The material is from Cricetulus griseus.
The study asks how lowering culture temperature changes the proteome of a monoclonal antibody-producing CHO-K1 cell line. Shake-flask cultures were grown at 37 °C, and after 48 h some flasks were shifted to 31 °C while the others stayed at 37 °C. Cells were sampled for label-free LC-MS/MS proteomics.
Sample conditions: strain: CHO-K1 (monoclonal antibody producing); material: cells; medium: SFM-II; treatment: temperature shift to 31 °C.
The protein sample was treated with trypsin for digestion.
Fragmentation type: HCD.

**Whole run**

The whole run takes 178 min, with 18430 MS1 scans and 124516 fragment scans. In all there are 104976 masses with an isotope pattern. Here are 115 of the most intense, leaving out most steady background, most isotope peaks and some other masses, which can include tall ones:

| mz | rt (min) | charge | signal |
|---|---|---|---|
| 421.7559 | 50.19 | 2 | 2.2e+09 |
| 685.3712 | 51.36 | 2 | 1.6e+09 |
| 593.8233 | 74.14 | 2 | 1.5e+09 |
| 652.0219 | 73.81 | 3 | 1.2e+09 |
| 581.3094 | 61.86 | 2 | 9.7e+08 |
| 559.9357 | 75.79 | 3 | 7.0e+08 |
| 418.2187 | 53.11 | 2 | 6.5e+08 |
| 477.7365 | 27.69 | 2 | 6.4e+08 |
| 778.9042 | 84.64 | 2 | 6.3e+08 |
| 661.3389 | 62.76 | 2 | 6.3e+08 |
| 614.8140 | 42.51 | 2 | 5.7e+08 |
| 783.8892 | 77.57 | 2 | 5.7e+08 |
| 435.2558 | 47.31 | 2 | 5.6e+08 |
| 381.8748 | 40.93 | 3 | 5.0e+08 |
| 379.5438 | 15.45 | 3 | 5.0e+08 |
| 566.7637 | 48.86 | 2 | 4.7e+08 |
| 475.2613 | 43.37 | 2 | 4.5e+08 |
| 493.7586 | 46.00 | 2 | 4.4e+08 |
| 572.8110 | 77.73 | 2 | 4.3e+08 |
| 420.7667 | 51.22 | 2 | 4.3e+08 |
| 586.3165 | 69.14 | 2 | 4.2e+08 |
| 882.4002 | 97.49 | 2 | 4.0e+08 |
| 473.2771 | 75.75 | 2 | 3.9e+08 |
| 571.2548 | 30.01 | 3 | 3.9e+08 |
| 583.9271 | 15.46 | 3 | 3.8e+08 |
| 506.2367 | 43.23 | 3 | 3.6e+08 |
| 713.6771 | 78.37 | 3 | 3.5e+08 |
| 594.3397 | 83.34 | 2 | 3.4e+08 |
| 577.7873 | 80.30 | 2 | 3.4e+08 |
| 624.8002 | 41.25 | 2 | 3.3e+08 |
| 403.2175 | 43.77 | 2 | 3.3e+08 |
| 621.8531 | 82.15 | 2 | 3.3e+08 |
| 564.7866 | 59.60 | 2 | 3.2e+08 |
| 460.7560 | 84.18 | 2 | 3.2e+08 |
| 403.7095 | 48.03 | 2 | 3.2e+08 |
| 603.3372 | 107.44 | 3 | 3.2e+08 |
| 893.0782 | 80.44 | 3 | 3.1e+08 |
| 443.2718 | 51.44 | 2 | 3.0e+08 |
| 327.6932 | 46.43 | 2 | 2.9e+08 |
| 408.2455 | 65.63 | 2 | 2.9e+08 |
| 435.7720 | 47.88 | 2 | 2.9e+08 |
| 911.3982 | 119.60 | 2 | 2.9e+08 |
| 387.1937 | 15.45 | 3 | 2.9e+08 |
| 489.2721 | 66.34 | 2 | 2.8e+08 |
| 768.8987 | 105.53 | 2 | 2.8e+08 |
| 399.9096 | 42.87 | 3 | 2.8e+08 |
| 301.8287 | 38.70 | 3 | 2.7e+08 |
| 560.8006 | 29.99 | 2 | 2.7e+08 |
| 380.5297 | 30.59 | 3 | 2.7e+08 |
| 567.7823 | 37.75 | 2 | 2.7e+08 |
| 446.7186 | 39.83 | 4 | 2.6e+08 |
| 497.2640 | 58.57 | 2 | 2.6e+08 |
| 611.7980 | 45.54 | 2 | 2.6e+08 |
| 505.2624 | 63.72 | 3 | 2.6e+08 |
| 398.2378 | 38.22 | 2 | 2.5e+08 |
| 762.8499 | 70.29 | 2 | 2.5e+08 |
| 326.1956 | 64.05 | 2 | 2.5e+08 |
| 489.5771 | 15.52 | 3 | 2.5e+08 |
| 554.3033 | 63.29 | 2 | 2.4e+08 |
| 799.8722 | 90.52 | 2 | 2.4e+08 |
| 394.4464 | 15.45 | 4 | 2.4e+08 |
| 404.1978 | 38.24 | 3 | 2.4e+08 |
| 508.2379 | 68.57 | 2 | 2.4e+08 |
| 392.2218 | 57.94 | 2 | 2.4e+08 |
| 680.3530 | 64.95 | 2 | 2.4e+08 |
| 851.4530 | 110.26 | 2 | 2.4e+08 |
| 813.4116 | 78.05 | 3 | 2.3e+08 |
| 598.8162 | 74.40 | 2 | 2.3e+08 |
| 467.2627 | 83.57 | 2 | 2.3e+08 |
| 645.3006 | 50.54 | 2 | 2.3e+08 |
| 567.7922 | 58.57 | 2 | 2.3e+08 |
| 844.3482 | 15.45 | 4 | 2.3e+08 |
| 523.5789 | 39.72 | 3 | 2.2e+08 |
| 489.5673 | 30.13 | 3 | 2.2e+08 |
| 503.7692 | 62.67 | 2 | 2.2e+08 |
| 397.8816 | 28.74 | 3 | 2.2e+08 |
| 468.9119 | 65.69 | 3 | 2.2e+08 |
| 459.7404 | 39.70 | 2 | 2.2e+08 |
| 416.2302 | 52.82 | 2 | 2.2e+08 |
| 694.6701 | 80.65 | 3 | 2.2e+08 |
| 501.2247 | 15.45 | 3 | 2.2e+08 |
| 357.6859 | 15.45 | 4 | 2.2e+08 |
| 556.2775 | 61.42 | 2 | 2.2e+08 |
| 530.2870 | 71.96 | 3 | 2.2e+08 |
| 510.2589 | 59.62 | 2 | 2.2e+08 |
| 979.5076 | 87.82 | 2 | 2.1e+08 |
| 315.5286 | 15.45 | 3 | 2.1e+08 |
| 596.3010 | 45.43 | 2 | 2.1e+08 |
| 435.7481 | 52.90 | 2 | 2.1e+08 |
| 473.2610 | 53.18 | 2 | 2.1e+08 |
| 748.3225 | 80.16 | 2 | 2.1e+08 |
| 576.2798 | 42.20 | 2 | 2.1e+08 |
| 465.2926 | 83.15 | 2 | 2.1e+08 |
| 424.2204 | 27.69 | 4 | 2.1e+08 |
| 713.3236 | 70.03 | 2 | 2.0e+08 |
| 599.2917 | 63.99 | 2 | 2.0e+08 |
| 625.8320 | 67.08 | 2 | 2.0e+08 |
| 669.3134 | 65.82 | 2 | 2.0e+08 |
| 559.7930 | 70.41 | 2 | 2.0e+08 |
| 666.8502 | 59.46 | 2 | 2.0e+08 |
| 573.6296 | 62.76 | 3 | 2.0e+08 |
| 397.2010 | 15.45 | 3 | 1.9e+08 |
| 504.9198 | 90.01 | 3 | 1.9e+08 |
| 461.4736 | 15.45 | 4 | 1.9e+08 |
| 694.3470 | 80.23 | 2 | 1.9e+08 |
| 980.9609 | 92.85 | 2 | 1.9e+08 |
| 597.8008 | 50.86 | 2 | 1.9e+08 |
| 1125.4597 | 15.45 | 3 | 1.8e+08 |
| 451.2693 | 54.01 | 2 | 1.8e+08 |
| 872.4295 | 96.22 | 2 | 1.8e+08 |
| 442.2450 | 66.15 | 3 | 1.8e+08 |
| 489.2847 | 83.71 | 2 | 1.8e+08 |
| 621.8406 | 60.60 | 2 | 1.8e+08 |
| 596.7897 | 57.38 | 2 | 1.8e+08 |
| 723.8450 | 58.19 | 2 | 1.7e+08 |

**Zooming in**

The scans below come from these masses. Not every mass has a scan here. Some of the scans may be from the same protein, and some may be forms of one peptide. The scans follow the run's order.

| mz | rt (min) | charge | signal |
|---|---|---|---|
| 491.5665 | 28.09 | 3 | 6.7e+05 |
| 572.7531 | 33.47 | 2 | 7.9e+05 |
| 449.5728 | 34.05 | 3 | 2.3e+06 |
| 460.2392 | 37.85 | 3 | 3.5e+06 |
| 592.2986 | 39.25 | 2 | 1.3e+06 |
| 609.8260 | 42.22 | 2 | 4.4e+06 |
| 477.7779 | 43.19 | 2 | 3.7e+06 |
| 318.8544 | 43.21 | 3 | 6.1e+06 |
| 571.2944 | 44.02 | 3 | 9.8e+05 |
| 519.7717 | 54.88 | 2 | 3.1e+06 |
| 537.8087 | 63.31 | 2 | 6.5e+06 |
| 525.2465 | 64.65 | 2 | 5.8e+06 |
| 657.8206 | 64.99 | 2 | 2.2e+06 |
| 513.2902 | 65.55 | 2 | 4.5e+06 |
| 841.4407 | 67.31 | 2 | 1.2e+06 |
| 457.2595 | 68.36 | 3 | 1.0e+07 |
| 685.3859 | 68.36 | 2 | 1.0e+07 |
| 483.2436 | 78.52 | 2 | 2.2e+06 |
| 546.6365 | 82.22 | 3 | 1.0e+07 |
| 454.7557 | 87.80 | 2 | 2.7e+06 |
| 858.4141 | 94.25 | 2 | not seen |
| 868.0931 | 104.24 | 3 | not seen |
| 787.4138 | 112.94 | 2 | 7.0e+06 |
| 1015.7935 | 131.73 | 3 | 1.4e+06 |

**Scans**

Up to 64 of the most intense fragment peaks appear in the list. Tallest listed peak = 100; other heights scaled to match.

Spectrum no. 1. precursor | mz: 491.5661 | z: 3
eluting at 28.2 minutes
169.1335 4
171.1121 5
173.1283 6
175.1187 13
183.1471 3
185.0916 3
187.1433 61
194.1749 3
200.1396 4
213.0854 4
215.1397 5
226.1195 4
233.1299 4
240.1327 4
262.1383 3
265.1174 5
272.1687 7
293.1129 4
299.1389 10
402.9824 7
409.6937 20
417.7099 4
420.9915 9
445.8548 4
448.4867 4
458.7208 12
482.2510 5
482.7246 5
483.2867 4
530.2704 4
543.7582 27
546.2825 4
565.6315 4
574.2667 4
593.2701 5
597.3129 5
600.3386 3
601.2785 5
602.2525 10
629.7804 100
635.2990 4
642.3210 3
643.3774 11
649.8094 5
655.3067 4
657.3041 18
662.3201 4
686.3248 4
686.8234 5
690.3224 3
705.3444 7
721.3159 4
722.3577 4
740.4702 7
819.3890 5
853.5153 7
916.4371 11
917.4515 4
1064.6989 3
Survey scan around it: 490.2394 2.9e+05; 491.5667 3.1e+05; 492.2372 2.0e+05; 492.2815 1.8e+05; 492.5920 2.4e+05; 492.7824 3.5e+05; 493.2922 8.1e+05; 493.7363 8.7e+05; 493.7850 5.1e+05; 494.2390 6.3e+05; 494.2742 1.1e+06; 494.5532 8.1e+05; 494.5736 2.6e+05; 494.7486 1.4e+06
Labelled peaks:
- 175.12: y1
- 272.17: y2
- 657.30: y5
- 543.76: y9^2+
- 629.78: y11^2+
- 686.32: y12^2+
- 215.14: b2
- 601.28: b11^2+
- 187.14: a2
- 171.11: internal-IG
- 185.09: internal-DP-28
- 213.09: internal-DP
- 226.12: internal-QP
- 686.82: y12^2+ 13C
ID: TIGDGTRDPC[Carbamidomethyl]QPR (prob. 99%)

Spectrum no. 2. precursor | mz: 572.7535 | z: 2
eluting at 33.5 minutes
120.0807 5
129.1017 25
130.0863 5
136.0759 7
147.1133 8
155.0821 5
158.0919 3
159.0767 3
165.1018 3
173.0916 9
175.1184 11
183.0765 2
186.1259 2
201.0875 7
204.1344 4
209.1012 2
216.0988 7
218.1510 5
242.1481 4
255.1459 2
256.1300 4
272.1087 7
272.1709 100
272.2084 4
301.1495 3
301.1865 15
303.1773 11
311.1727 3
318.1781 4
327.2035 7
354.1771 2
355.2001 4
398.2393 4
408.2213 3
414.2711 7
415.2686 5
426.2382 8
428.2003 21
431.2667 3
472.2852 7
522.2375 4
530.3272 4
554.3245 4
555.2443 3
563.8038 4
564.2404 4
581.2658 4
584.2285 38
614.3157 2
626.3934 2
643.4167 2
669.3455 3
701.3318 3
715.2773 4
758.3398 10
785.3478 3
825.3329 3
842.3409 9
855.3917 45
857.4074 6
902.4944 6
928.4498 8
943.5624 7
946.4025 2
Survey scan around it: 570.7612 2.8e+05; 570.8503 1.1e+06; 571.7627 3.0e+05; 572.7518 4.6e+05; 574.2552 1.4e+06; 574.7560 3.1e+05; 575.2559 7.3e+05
Labelled peaks:
- 175.12: y1
- 272.17: y2
- 758.34: y7
- 855.39: y8
- 428.20: y8^2+
- 159.08: b2
- 158.09: y1-17
- 255.15: y2-17
- 272.11: b3-18
- 564.24: parent-17^2+
- 155.08: internal-PG
- 354.18: internal-PGAQ
- 584.23: internal-PGAQDD
ID: ASMPGAQDDPR (prob. 98%)

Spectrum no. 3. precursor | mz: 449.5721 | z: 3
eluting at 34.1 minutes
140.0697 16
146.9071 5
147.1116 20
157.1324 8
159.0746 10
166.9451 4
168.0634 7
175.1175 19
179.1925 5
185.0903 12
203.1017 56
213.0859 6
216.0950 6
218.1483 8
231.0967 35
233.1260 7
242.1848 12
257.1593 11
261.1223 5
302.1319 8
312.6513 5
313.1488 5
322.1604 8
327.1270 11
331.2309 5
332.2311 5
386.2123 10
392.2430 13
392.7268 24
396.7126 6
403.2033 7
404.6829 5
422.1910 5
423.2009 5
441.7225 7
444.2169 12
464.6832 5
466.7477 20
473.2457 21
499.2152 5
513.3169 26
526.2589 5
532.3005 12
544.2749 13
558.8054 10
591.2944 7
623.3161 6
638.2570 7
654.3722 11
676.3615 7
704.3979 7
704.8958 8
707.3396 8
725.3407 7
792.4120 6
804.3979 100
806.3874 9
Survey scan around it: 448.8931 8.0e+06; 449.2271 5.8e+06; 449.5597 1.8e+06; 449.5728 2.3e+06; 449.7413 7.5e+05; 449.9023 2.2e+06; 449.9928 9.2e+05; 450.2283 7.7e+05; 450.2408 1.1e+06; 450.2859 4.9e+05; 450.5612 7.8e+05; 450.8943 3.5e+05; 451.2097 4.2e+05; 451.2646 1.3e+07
Labelled peaks:
- 175.12: y1
- 386.21: y4
- 473.25: y5
- 544.27: y6
- 707.34: y7
- 804.40: y8
- 466.75: y9^2+
- 558.81: y11^2+
- 623.32: y12^2+
- 231.10: b2
- 302.13: b3
- 526.26: y6-18
- 213.09: b2-18
- 203.10: a2
- 159.07: internal-AS
- 216.10: internal-ASG
- 233.13: internal-PY-28
- 242.18: internal-LK
- 261.12: internal-PY
ID: TEALKPYASGGPR (prob. 99%)

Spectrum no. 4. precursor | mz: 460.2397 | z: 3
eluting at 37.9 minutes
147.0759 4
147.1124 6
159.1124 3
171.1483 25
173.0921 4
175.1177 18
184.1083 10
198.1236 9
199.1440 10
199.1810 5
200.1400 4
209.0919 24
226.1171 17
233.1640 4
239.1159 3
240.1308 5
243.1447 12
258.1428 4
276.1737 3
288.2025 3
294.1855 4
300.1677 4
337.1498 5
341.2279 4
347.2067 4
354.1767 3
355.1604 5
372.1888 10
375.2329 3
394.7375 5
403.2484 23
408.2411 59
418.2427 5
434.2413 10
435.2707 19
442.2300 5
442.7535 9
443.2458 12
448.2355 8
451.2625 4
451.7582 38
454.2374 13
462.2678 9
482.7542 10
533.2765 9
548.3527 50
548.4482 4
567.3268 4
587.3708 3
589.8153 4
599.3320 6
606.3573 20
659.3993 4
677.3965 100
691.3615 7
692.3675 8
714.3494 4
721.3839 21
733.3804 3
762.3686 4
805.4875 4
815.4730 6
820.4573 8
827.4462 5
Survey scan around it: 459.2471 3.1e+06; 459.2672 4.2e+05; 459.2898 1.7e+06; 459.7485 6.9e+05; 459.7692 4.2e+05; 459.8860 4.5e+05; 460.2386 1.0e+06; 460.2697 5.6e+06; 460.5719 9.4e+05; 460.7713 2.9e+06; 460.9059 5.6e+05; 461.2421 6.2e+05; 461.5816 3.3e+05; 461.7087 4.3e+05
Labelled peaks:
- 175.12: y1
- 375.23: y3
- 462.27: y4
- 599.33: y5
- 300.17: y5^2+
- 714.35: y6
- 827.45: y7
- 482.75: y8^2+
- 533.28: y9^2+
- 589.82: y10^2+
- 762.37: b7-18
- 173.09: a2
- 454.24: parent-18^3+
ID: EALTHIDHSLSR (prob. 90%)
Probably co-isolated: NKEIFLR, charge 2, m/z 460.27; its peaks: b2 243.14, y2 288.20, b3 372.19, y3 435.27, y4 548.35, y5 677.40

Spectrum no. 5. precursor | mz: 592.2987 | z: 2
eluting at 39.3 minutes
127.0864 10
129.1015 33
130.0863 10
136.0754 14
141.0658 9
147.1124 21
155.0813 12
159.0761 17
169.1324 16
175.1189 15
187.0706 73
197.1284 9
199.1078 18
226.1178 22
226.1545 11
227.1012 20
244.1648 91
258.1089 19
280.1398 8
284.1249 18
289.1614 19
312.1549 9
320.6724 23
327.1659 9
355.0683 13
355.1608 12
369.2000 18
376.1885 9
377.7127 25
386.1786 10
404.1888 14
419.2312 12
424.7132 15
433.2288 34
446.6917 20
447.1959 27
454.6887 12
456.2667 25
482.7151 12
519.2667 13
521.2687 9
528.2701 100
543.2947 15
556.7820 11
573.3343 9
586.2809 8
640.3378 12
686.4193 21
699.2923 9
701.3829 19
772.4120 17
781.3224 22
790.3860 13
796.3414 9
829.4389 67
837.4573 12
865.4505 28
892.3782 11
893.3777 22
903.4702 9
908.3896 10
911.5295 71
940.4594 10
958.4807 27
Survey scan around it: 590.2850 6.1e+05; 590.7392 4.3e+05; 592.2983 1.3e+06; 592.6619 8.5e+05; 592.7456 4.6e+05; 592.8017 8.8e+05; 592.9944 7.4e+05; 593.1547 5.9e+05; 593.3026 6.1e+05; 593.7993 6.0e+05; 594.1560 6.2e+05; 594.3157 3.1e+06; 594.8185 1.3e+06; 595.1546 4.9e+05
Labelled peaks:
- 147.11: y1
- 244.16: y2
- 701.38: y6
- 772.41: y7
- 829.44: y8
- 958.48: y9
- 528.27: y10^2+
- 556.78: y11^2+
- 226.12: b3
- 355.16: b4
- 129.10: y1-18
- 130.09: y1-17
- 226.15: y2-18
- 519.27: y10-18^2+
- 327.17: a4
- 258.11: internal-EGA
- 284.12: internal-GPE
ID: AGPEGASQEIPK (prob. 99%)

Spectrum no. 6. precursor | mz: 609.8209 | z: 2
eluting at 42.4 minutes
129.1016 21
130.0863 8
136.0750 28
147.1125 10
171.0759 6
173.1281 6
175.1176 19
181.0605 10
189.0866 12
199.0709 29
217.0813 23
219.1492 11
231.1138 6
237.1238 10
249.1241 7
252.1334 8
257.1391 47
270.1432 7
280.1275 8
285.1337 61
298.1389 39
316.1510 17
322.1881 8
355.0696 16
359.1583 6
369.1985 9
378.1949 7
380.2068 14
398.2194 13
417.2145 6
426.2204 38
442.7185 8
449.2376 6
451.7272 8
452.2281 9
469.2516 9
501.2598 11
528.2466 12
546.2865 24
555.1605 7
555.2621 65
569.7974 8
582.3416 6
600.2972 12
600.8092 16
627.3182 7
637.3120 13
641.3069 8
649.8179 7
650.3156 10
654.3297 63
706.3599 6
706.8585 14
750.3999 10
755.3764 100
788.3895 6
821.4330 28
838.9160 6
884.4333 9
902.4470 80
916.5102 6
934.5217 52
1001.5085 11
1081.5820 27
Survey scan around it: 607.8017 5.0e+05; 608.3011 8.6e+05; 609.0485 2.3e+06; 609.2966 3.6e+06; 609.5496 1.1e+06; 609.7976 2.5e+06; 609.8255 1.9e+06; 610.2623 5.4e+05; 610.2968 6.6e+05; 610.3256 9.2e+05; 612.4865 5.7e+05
Labelled peaks:
- 147.11: y1
- 449.24: y4
- 637.31: y6
- 750.40: y7
- 821.43: y8
- 934.52: y9
- 1081.58: y10
- 285.13: b2
- 398.22: b3
- 469.25: b4
- 582.34: b5
- 129.10: y1-18
- 130.09: y1-17
- 916.51: y9-18
- 380.21: b3-18
- 257.14: a2
ID: HFIALSTNTSK (prob. 90%)
Probably co-isolated: ESVFTVEGGHR, charge 2, m/z 609.30; its peaks: y1 175.12, b2 217.08, b3 316.15, y3 369.20, y4 426.22, y5 555.26, y6 654.33, y7 755.38, y8 902.45, y9 1001.51

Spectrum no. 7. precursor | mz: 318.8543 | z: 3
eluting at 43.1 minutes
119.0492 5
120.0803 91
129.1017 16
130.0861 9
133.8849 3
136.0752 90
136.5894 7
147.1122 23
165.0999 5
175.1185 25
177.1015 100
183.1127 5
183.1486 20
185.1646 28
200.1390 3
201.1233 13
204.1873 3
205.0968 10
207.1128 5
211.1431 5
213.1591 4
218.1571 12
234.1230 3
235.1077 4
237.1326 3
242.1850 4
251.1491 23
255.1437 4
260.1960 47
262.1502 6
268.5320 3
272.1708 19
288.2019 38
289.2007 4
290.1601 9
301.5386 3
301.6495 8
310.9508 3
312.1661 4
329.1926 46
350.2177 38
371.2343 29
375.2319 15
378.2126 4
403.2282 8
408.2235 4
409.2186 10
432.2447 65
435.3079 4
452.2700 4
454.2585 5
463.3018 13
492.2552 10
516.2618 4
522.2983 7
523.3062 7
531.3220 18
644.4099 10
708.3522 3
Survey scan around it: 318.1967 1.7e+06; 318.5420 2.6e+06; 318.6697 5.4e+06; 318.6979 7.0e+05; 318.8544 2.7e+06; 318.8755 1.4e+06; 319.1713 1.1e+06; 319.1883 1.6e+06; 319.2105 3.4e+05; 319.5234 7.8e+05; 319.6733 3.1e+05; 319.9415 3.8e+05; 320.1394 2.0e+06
Labelled peaks:
- 175.12: y1
- 272.17: y2
- 136.59: y2^2+
- 329.19: y3
- 165.10: y3^2+
- 492.26: y4
- 251.15: b2
- 350.22: b3
- 463.30: b4
- 255.14: y2-17
- 312.17: y3-17
- 435.31: a4
- 136.08: imm. Y
ID: LHVLYGPR (prob. 99%)

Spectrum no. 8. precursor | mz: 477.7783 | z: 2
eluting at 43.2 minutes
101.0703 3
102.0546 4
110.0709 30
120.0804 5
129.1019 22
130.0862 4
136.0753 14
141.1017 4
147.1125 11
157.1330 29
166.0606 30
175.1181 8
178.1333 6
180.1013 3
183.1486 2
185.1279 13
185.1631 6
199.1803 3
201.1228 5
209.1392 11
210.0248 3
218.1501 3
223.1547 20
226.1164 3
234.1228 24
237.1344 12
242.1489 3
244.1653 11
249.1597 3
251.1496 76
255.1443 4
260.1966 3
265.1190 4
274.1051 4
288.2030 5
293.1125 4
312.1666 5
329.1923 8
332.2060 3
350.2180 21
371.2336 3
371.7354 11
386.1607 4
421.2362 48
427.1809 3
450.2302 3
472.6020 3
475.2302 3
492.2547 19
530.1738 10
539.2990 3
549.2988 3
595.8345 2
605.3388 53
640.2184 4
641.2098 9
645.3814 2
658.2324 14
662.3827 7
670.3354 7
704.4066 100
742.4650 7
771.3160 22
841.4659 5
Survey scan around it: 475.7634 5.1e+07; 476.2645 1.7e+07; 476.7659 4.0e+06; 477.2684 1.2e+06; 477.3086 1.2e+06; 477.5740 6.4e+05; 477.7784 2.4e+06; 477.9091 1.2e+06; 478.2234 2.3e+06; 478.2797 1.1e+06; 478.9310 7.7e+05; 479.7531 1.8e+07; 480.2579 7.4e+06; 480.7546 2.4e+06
Same neutral mass as scan 7, in a different charge state and at about the same time. Recurring here: that scan's b2, b3, y1, y3 and y4.
Labelled peaks:
- 175.12: y1
- 329.19: y3
- 492.25: y4
- 605.34: y5
- 704.41: y6
- 841.47: y7
- 421.24: y7^2+
- 251.15: b2
- 350.22: b3
- 255.14: y2-17
- 312.17: y3-17
- 475.23: y4-17
- 332.21: b3-18
- 223.15: a2
- 209.14: internal-HV-28
- 237.13: internal-HV
- 110.07: imm. H
- 136.08: imm. Y
ID: LHVLYGPR (prob. 99%)

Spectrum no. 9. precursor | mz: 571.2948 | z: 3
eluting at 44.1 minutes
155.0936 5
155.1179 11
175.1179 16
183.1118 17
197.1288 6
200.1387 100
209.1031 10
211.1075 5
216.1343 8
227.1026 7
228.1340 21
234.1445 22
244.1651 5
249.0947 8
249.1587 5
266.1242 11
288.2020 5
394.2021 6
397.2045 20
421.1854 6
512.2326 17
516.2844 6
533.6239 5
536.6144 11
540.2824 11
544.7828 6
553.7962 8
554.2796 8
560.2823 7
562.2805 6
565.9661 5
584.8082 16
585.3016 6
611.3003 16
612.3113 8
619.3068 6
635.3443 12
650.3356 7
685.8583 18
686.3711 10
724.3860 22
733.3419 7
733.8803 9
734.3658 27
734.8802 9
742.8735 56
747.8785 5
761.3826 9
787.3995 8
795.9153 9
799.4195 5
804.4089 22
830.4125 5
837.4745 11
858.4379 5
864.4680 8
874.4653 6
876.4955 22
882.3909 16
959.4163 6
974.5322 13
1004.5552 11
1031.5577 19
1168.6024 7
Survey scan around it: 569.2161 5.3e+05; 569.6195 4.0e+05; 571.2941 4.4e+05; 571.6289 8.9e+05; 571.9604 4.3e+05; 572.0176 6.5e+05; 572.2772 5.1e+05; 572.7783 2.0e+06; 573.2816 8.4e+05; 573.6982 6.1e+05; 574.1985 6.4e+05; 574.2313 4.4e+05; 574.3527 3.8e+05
Labelled peaks:
- 234.14: y2
- 397.20: y3
- 512.23: y4
- 611.30: y5
- 724.39: y6
- 837.47: y7
- 974.53: y8
- 1031.56: y9
- 516.28: y9^2+
- 1168.60: y10
- 584.81: y10^2+
- 635.34: y11^2+
- 685.86: y12^2+
- 742.87: y13^2+
- 799.42: y14^2+
- 228.13: b2
- 216.13: y2-18
- 733.88: y13-18^2+
- 734.37: y13-17^2+
- 211.11: b2-17
- 200.14: a2
ID: NLNTTHGHILVDYSK (prob. 99%)

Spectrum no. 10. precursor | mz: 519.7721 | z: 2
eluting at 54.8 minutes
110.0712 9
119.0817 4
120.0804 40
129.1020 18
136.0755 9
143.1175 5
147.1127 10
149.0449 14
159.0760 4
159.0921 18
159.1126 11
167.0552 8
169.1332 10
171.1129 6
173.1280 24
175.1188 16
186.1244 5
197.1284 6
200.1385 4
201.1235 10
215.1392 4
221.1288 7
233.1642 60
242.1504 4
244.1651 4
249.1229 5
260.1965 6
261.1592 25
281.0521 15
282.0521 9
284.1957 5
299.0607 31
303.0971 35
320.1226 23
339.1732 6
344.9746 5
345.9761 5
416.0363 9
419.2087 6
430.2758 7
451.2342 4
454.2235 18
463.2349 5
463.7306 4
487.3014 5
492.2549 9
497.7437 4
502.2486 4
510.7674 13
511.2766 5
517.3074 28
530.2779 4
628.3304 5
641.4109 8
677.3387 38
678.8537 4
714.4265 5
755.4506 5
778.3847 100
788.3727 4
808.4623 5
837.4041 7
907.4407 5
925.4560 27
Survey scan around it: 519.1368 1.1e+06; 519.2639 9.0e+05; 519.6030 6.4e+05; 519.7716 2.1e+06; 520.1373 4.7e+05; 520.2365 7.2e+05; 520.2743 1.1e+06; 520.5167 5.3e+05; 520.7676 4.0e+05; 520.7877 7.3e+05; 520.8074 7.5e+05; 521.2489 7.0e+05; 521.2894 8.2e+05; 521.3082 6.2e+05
Labelled peaks:
- 175.12: y1
- 430.28: y4
- 517.31: y5
- 677.34: y6
- 339.17: y6^2+
- 778.38: y7
- 925.46: y8
- 463.23: y8^2+
- 261.16: b2
- 907.44: y8-18
- 454.22: y8-18^2+
- 233.16: a2
- 510.77: parent-18^2+
- 159.08: internal-SA
- 221.13: internal-FT-28
- 249.12: internal-FT
- 120.08: imm. F
ID: IFTC[Carbamidomethyl]SAALR (prob. 99%)

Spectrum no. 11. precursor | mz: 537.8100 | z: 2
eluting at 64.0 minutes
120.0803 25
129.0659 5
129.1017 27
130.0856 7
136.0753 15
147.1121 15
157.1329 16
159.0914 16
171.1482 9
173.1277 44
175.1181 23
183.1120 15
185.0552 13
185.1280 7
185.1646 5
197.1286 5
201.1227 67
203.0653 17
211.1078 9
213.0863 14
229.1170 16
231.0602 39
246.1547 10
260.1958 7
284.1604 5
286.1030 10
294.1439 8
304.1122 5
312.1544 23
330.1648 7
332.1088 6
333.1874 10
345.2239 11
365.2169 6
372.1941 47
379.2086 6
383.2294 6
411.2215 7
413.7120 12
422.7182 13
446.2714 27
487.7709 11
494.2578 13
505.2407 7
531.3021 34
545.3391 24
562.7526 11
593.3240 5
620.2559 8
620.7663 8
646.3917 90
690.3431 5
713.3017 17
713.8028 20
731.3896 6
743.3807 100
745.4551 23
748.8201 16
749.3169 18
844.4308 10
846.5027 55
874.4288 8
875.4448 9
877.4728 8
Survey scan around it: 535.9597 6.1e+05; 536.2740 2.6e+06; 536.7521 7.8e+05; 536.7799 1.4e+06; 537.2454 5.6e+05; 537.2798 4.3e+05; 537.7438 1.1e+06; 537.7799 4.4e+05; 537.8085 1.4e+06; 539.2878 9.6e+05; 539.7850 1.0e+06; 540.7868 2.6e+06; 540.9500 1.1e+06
Labelled peaks:
- 175.12: y1
- 333.19: y3
- 446.27: y4
- 545.34: y5
- 646.39: y6
- 745.46: y7
- 846.50: y8
- 229.12: b2
- 330.16: b3
- 211.11: b2-18
- 312.15: b3-18
- 411.22: b4-18
- 201.12: a2
ID: EVTVTVLASR (prob. 99%)

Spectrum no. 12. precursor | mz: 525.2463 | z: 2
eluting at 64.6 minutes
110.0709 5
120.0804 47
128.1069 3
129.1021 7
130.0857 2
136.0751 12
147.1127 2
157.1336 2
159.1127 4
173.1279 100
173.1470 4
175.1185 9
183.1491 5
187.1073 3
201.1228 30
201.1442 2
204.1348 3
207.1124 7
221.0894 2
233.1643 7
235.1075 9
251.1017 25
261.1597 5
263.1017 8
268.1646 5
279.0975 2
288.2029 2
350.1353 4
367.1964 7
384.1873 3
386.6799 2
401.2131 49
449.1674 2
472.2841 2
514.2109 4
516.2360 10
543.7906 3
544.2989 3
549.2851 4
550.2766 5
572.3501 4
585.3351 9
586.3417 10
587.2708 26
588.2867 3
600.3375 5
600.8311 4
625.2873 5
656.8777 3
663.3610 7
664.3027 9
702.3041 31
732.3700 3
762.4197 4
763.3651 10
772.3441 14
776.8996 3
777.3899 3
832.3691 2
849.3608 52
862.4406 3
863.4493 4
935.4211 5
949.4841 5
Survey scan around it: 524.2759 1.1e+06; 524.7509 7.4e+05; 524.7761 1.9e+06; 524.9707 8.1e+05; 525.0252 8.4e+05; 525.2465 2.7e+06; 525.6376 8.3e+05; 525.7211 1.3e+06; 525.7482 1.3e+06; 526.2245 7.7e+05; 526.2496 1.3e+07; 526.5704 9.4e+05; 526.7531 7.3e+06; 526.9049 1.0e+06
Labelled peaks:
- 175.12: y1
- 401.21: y3
- 516.24: y4
- 587.27: y5
- 702.30: y6
- 201.12: b2
- 384.19: y3-17
- 173.13: a2
- 233.16: internal-LF-28
- 235.11: internal-FD-28
- 261.16: internal-LF
- 263.10: internal-FD
- 449.17: internal-FDAD
- 120.08: imm. F
ID: SLFDADPER (prob. 99%)

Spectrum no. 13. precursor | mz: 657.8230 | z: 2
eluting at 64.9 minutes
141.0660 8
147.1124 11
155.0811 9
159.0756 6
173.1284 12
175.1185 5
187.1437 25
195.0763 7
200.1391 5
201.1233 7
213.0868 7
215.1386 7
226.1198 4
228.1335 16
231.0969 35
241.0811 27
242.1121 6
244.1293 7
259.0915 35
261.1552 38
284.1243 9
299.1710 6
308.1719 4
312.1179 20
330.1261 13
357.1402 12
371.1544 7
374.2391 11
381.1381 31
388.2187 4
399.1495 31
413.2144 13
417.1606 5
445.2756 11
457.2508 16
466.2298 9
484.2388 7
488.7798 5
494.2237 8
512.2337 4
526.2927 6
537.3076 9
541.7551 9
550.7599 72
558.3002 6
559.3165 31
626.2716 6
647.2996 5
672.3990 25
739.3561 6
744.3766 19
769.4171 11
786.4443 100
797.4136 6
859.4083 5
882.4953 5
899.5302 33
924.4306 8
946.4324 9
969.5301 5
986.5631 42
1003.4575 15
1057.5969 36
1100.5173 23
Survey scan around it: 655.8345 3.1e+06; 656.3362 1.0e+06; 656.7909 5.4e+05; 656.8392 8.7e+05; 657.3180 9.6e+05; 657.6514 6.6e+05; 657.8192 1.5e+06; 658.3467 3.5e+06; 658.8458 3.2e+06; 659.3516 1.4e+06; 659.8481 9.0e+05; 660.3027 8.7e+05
Labelled peaks:
- 175.12: y1
- 457.25: y4
- 558.30: y5
- 744.38: y6
- 859.41: y7
- 946.43: y8
- 1003.46: y9
- 1100.52: y10
- 550.76: y10^2+
- 215.14: b2
- 541.76: y10-18^2+
- 187.14: a2
- 242.11: internal-PGS
- 357.14: internal-PGSD
ID: TLPGSDWTPNAR (prob. 99%)

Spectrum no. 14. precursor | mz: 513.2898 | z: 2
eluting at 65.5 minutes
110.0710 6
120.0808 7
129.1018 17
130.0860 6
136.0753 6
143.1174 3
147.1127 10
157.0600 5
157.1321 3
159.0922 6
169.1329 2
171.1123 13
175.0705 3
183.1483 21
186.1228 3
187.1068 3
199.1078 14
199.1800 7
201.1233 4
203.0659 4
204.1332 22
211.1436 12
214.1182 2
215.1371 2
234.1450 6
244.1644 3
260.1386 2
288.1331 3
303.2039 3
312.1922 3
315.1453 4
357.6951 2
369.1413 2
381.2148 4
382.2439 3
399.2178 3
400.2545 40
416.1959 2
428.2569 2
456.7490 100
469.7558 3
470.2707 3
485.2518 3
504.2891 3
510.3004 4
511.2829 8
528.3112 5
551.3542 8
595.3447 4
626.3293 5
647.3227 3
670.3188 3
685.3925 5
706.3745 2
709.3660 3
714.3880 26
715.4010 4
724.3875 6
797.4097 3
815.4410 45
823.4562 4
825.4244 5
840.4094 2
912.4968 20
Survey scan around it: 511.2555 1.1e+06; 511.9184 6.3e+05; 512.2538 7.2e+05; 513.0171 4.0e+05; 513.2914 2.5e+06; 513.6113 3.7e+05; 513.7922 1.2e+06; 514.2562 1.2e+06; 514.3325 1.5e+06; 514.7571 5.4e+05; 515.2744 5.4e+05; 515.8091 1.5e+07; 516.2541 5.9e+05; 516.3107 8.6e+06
Labelled peaks:
- 147.11: y1
- 204.13: y2
- 303.20: y3
- 400.25: y4
- 528.31: y5
- 714.39: y6
- 357.70: y6^2+
- 815.44: y7
- 912.50: y8
- 456.75: y8^2+
- 211.14: b2
- 312.19: b3
- 626.33: b5
- 129.10: y1-18
- 130.09: y1-17
- 186.12: y2-18
- 187.11: y2-17
- 382.24: y4-18
- 511.28: y5-17
- 399.22: y7-18^2+
- 183.15: a2
- 504.29: parent-18^2+
- 171.11: internal-PT-28
- 199.11: internal-PT
- 260.14: internal-TW-28
- 288.13: internal-TW
- 315.15: internal-WQ
- 709.37: internal-PTWQPV
- 159.09: imm. W
ID: LPTWQPVGK (prob. 99%)

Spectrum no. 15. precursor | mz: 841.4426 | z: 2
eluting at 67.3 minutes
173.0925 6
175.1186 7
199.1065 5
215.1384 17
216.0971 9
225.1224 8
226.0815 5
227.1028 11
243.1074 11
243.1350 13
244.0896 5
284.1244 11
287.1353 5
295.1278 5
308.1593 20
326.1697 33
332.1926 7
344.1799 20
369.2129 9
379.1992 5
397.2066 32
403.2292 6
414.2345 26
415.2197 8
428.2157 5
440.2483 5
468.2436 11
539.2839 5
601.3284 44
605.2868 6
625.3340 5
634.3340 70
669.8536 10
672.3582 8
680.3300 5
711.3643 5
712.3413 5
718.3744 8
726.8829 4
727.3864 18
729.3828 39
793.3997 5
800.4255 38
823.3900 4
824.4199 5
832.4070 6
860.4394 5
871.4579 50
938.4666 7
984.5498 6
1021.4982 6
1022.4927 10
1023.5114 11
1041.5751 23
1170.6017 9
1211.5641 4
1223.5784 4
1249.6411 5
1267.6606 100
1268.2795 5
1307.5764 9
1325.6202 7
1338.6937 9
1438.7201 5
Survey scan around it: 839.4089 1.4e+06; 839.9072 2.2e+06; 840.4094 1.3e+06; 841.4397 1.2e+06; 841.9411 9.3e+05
Labelled peaks:
- 332.19: y3
- 403.23: y4
- 601.33: y6
- 672.36: y7
- 729.38: y8
- 800.43: y9
- 871.46: y10
- 984.55: y11
- 1041.58: y12
- 1170.60: y13
- 1267.66: y14
- 634.33: y14^2+
- 1338.69: y15
- 669.85: y15^2+
- 243.14: b2
- 344.18: b3
- 415.22: b4
- 711.36: y8-18
- 1249.64: y14-18
- 625.33: y14-18^2+
- 225.12: b2-18
- 326.17: b3-18
- 397.21: b4-18
- 680.33: b7-18
- 793.40: b8-18
- 215.14: a2
- 173.09: internal-TA
- 199.11: internal-PT
- 227.10: internal-PE
- 284.12: internal-PEG
- 468.24: internal-PEGLA
- 539.28: internal-PEGLAA
ID: ELTAPEGLAAGAPTAGQK (prob. 99%)

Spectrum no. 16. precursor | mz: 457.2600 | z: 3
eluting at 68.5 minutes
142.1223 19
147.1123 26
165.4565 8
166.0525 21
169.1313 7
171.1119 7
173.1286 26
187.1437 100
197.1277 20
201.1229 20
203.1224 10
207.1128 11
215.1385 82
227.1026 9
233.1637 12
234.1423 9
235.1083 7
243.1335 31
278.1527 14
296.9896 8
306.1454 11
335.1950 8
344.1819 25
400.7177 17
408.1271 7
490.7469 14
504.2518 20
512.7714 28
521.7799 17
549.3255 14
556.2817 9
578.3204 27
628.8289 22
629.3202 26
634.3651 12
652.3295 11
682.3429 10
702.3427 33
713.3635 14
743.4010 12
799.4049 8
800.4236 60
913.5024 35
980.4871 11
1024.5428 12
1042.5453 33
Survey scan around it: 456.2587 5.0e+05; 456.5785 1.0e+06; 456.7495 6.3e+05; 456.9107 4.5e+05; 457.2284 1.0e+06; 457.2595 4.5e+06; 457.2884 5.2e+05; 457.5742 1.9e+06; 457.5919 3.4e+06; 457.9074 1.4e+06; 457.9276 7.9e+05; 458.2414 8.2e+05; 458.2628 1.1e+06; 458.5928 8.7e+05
Labelled peaks:
- 147.11: y1
- 234.14: y2
- 335.20: y3
- 549.33: y5
- 743.40: y7
- 800.42: y8
- 400.72: y8^2+
- 913.50: y9
- 1042.55: y10
- 521.78: y10^2+
- 578.32: y11^2+
- 215.14: b2
- 1024.54: y10-18
- 512.77: y10-18^2+
- 197.13: b2-18
- 187.14: a2
- 171.11: internal-LG
- 243.13: internal-LE
- 344.18: internal-TLE
ID: ITLELGGHTLTSK (prob. 99%)

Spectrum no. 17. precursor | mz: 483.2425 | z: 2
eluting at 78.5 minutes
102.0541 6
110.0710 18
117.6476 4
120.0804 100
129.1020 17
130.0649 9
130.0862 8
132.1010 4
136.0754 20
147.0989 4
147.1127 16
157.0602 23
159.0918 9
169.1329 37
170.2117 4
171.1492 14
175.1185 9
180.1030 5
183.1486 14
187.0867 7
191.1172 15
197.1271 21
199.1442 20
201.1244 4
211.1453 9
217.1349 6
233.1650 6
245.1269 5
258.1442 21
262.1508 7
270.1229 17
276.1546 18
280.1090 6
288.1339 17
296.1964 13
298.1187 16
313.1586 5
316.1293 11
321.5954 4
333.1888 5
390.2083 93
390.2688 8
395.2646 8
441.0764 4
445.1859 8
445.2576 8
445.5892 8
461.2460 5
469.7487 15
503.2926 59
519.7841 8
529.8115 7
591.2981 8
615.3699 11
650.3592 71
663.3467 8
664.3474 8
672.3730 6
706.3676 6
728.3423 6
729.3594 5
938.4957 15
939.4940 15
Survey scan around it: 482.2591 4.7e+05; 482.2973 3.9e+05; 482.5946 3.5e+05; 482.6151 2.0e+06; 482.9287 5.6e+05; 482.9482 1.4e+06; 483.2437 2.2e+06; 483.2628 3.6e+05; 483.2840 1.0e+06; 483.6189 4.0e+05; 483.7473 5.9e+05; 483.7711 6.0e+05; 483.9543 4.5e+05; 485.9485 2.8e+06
Labelled peaks:
- 175.12: y1
- 262.15: y2
- 333.19: y3
- 390.21: y4
- 503.29: y5
- 650.36: y6
- 316.13: b2
- 245.13: y2-17
- 298.12: b2-18
- 445.19: b3-18
- 102.05: a1
- 288.13: a2
- 120.08: imm. F
- 159.09: imm. W
ID: EWFLGASR (prob. 99%)

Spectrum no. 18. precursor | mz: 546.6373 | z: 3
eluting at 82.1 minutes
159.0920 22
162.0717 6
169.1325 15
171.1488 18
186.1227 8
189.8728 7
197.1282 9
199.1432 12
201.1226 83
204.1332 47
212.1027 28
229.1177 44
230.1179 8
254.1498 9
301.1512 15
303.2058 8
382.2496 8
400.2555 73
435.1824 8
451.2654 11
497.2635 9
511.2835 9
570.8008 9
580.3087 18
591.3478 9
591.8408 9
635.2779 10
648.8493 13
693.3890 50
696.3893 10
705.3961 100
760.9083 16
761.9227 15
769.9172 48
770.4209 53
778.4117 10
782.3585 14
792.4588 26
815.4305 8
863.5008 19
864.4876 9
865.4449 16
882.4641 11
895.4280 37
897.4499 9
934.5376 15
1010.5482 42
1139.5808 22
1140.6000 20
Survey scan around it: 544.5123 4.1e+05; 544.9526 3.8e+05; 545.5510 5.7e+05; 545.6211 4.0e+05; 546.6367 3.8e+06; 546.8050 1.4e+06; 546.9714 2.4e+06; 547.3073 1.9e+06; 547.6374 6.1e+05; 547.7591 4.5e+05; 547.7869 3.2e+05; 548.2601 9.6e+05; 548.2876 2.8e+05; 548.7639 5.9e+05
Compared with scan 14, this peptide measures about 612.33 Da heavier. The peaks in common include that scan's y2, y3, y4 and y7.
Labelled peaks:
- 204.13: y2
- 303.21: y3
- 400.26: y4
- 815.43: y7
- 591.35: y10^2+
- 648.85: y11^2+
- 705.40: y12^2+
- 769.92: y13^2+
- 229.12: b2
- 186.12: y2-18
- 511.28: y5-17
- 696.39: y12-18^2+
- 760.91: y13-18^2+
- 201.12: a2
- 169.13: internal-PV-28
- 197.13: internal-PV
- 254.15: internal-PVG
- 159.09: imm. W
- 770.42: y13^2+ 13C
ID: VELDRLPTWQPVGK (prob. 99%)

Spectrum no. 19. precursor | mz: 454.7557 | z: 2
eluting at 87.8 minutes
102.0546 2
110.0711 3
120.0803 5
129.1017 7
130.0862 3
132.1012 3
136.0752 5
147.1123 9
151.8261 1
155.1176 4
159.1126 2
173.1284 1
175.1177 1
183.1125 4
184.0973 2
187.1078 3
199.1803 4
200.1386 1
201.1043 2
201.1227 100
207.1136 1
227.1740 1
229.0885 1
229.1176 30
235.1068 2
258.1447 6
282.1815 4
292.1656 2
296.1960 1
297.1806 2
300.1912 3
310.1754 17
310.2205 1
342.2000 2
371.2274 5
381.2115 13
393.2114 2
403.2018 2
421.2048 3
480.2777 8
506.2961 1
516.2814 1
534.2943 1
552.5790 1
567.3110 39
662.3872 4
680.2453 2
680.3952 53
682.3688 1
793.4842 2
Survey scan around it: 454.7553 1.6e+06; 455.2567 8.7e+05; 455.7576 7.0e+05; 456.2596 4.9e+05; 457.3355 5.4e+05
Labelled peaks:
- 147.11: y1
- 310.18: y2
- 567.31: y4
- 680.40: y5
- 793.48: y6
- 229.12: b2
- 342.20: b3
- 129.10: y1-18
- 130.09: y1-17
- 292.17: y2-18
- 662.39: y5-18
- 201.12: a2
- 199.18: internal-LL-28
- 227.17: internal-LL
- 258.14: internal-EK
- 371.23: internal-LEK
- 421.20: internal-EKY
- 534.29: internal-LEKY
- 102.05: imm. E
- 136.08: imm. Y
ID: DLLEKYK (prob. 99%)

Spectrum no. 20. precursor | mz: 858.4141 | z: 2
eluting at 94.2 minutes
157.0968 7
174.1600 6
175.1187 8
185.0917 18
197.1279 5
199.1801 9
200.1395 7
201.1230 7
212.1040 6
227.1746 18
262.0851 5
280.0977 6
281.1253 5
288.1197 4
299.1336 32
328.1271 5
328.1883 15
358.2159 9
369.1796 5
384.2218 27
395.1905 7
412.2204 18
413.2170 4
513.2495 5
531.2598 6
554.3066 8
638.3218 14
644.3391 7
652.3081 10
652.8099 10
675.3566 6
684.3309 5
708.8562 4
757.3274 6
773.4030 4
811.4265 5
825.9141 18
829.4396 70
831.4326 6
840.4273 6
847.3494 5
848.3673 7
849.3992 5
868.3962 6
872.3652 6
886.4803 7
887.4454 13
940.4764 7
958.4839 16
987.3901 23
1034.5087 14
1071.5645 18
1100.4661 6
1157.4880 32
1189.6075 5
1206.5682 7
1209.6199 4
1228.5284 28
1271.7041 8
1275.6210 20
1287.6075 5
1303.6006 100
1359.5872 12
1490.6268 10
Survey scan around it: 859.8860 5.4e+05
Labelled peaks:
- 175.12: y1
- 675.36: y6
- 887.45: y8
- 1034.51: y9
- 1206.57: y11
- 1303.60: y12
- 652.31: y12^2+
- 708.86: y13^2+
- 185.09: b2
- 299.13: b3
- 412.22: b4
- 281.13: b3-18
- 395.19: b4-17
- 157.10: a2
- 384.22: a4
- 849.40: parent-17^2+
- 652.81: y12^2+ 13C
ID: SPNIPGDFPDC[Carbamidomethyl]LAGVR with an M+1 precursor (prob. 99%)

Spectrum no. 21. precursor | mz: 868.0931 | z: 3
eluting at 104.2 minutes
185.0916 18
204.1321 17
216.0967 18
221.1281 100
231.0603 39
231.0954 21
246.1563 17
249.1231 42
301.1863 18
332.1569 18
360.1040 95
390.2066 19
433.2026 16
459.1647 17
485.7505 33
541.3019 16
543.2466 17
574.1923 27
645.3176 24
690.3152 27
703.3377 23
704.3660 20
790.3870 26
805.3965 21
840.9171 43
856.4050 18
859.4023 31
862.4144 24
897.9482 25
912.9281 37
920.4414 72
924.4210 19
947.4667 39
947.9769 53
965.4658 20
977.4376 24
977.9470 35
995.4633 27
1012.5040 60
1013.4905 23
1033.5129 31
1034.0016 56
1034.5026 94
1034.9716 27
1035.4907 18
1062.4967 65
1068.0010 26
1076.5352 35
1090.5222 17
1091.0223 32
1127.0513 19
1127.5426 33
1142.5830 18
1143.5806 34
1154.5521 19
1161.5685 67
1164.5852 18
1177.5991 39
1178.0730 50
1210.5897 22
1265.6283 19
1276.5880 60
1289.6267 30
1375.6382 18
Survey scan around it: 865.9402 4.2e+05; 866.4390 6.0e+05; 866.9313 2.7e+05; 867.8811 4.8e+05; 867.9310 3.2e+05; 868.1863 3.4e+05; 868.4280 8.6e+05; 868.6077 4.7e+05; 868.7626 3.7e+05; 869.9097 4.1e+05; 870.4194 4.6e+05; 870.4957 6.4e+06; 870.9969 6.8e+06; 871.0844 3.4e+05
Labelled peaks:
- 390.21: y4
- 965.47: y8
- 790.39: y14^2+
- 840.92: y15^2+
- 947.98: y17^2+
- 1012.50: y18^2+
- 1076.54: y19^2+
- 1127.05: y20^2+
- 1177.60: y21^2+
- 249.12: b2
- 947.47: y8-18
- 1068.00: y19-17^2+
- 332.16: b3-18
- 433.20: b4-18
- 690.32: b6-18
- 221.13: a2
- 862.41: parent-17^3+
- 216.10: internal-GAS
- 301.19: internal-TAK
ID: TFTTQETITNAETAKEWFLGASR (prob. 90%)

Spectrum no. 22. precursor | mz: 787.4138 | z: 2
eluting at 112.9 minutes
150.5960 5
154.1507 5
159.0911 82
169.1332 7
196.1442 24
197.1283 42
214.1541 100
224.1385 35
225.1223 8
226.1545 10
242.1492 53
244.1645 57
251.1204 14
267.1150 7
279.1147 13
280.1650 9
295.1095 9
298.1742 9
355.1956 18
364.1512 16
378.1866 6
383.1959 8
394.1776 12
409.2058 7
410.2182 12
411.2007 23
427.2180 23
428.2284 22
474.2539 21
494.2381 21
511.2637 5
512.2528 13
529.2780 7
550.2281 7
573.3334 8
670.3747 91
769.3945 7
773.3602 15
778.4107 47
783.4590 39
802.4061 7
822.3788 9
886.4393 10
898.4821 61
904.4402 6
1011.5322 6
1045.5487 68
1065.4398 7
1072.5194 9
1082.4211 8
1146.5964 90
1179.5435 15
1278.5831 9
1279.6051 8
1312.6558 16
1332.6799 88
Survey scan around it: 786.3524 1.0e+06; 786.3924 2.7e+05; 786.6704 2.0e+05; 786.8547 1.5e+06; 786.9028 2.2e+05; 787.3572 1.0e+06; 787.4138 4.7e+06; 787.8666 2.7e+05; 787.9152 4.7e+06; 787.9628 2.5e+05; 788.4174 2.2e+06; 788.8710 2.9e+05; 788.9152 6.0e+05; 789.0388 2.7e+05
Labelled peaks:
- 244.16: y2
- 474.25: y4
- 670.37: y6
- 783.46: y7
- 898.48: y8
- 1045.55: y9
- 1146.60: y10
- 1332.68: y11
- 242.15: b2
- 428.23: b3
- 529.28: b4
- 226.15: y2-18
- 355.20: y3-18
- 224.14: b2-18
- 225.12: b2-17
- 410.22: b3-18
- 411.20: b3-17
- 511.26: b4-18
- 512.25: b4-17
- 773.36: b6-18
- 886.44: b7-18
- 1312.66: b11-18
- 214.15: a2
- 778.41: parent-18^2+
- 169.13: internal-PV-28
- 197.13: internal-PV
- 280.17: internal-PVT-18
- 298.17: internal-PVT
- 364.15: internal-TFD
- 427.22: internal-PVTE
- 550.23: internal-WTFD
- 159.09: imm. W
ID: QLWTFDLPVTEPK (prob. 99%)

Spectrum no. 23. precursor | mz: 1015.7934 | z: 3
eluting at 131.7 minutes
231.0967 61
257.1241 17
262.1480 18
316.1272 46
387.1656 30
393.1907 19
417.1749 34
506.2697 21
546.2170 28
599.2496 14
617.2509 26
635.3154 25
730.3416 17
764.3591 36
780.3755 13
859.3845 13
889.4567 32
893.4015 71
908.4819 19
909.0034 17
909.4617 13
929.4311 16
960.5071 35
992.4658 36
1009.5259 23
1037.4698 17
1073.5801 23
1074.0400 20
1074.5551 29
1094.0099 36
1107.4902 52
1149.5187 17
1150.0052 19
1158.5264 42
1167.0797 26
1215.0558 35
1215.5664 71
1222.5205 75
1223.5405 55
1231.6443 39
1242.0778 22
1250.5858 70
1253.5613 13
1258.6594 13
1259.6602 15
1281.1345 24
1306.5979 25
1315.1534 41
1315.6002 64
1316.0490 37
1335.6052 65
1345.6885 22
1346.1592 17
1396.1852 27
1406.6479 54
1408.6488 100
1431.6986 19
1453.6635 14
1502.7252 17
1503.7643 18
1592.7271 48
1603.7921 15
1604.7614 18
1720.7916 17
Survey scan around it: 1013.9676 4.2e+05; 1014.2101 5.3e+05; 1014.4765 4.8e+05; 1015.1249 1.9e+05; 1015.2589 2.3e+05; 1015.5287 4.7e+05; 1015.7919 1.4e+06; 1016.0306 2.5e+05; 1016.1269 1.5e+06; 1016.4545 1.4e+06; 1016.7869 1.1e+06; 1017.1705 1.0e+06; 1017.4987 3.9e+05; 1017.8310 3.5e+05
Labelled peaks:
- 262.15: y2
- 393.19: y3
- 506.27: y4
- 635.32: y5
- 764.36: y6
- 893.40: y7
- 992.47: y8
- 1107.49: y9
- 1222.52: y10
- 1335.61: y11
- 1406.65: y12
- 1592.73: y13
- 1720.79: y14
- 929.43: y15^2+
- 1037.47: y17^2+
- 1094.01: y18^2+
- 1158.53: y19^2+
- 1215.06: y20^2+
- 1250.59: y21^2+
- 231.10: b2
- 417.17: b3
- 546.22: b4
- 617.25: b5
- 730.34: b6
- 859.38: b7
- 1453.66: b12
- 1149.52: y19-18^2+
- 1150.01: y19-17^2+
- 1242.08: y21-17^2+
- 1306.60: y22-17^2+
- 599.25: b5-18
- 316.13: internal-EW
- 387.17: internal-WEA
- 1215.57: y20^2+ 13C
ID: TEWEALELTDHQWALDDVEEELMSR (prob. 99%)
Probably co-isolated: LISLTDENALAGNEELTVK, charge 2, m/z 1015.53; its peaks: y8 889.46, y10 1073.58, y12 1258.66, y14 1502.73

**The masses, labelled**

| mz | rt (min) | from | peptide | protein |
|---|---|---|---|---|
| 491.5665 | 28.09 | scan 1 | TIGDGTRDPC[Carbamidomethyl]QPR | Pop1 |
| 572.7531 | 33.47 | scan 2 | ASMPGAQDDPR | Pop1 |
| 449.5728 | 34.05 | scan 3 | TEALKPYASGGPR | GPI |
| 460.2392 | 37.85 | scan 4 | EALTHIDHSLSR | Mars1 |
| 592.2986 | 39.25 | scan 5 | AGPEGASQEIPK | Pop1 |
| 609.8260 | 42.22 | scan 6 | HFIALSTNTSK | GPI |
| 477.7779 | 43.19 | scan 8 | LHVLYGPR | ICAM1 |
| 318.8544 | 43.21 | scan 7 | LHVLYGPR | ICAM1 |
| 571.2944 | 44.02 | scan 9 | NLNTTHGHILVDYSK | GPI |
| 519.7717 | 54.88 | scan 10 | IFTC[Carbamidomethyl]SAALR | ICAM1 |
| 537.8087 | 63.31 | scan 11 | EVTVTVLASR | ICAM1 |
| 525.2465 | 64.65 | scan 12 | SLFDADPER | GPI |
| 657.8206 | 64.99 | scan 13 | TLPGSDWTPNAR | Mars1 |
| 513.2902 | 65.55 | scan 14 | LPTWQPVGK | ICAM1 |
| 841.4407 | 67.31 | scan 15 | ELTAPEGLAAGAPTAGQK | Pop1 |
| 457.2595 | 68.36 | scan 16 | ITLELGGHTLTSK | ICAM1 |
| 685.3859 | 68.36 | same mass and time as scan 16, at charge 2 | ITLELGGHTLTSK | ICAM1 |
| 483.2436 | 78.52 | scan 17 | EWFLGASR | GPI |
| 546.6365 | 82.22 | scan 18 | VELDRLPTWQPVGK | ICAM1 |
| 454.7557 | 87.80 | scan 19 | DLLEKYK | Pop1 |
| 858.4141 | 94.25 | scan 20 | SPNIPGDFPDC[Carbamidomethyl]LAGVR with an M+1 precursor | Pop1 |
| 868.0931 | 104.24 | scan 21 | TFTTQETITNAETAKEWFLGASR | GPI |
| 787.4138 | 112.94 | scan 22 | QLWTFDLPVTEPK | ICAM1 |
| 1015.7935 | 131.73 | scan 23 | TEWEALELTDHQWALDDVEEELMSR | Emc3 |

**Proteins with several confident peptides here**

- Scans 1, 2, 5, 15, 19 and 20: 6 peptides of Ribonucleases P/MRP protein subunit POP1 isoform X2 (Pop1, A0A9J7KD65). These scans cover residues 129-140, 439-451, 696-711, 719-725, 761-771 and 948-965 of its 1048 residues.
- Scans 3, 6, 9, 12, 17 and 21: 6 peptides of Glucose-6-phosphate isomerase (GPI, P50309). These scans cover residues 28-36, 43-57, 168-180, 212-234 and 242-252 of its 558 residues.
- Scans 4 and 13: 2 peptides of Methionine--tRNA ligase, cytoplasmic (Mars1, G3HW44). These scans cover residues 119-130 and 468-479 of its 908 residues.
- Scans 7, 8, 10, 11, 14, 16, 18 and 22: 7 peptides of Intercellular adhesion molecule 1 (ICAM1, Q9ERF7). These scans cover residues 115-128, 170-179, 210-222, 252-264, 364-372 and 386-393 of its 527 residues.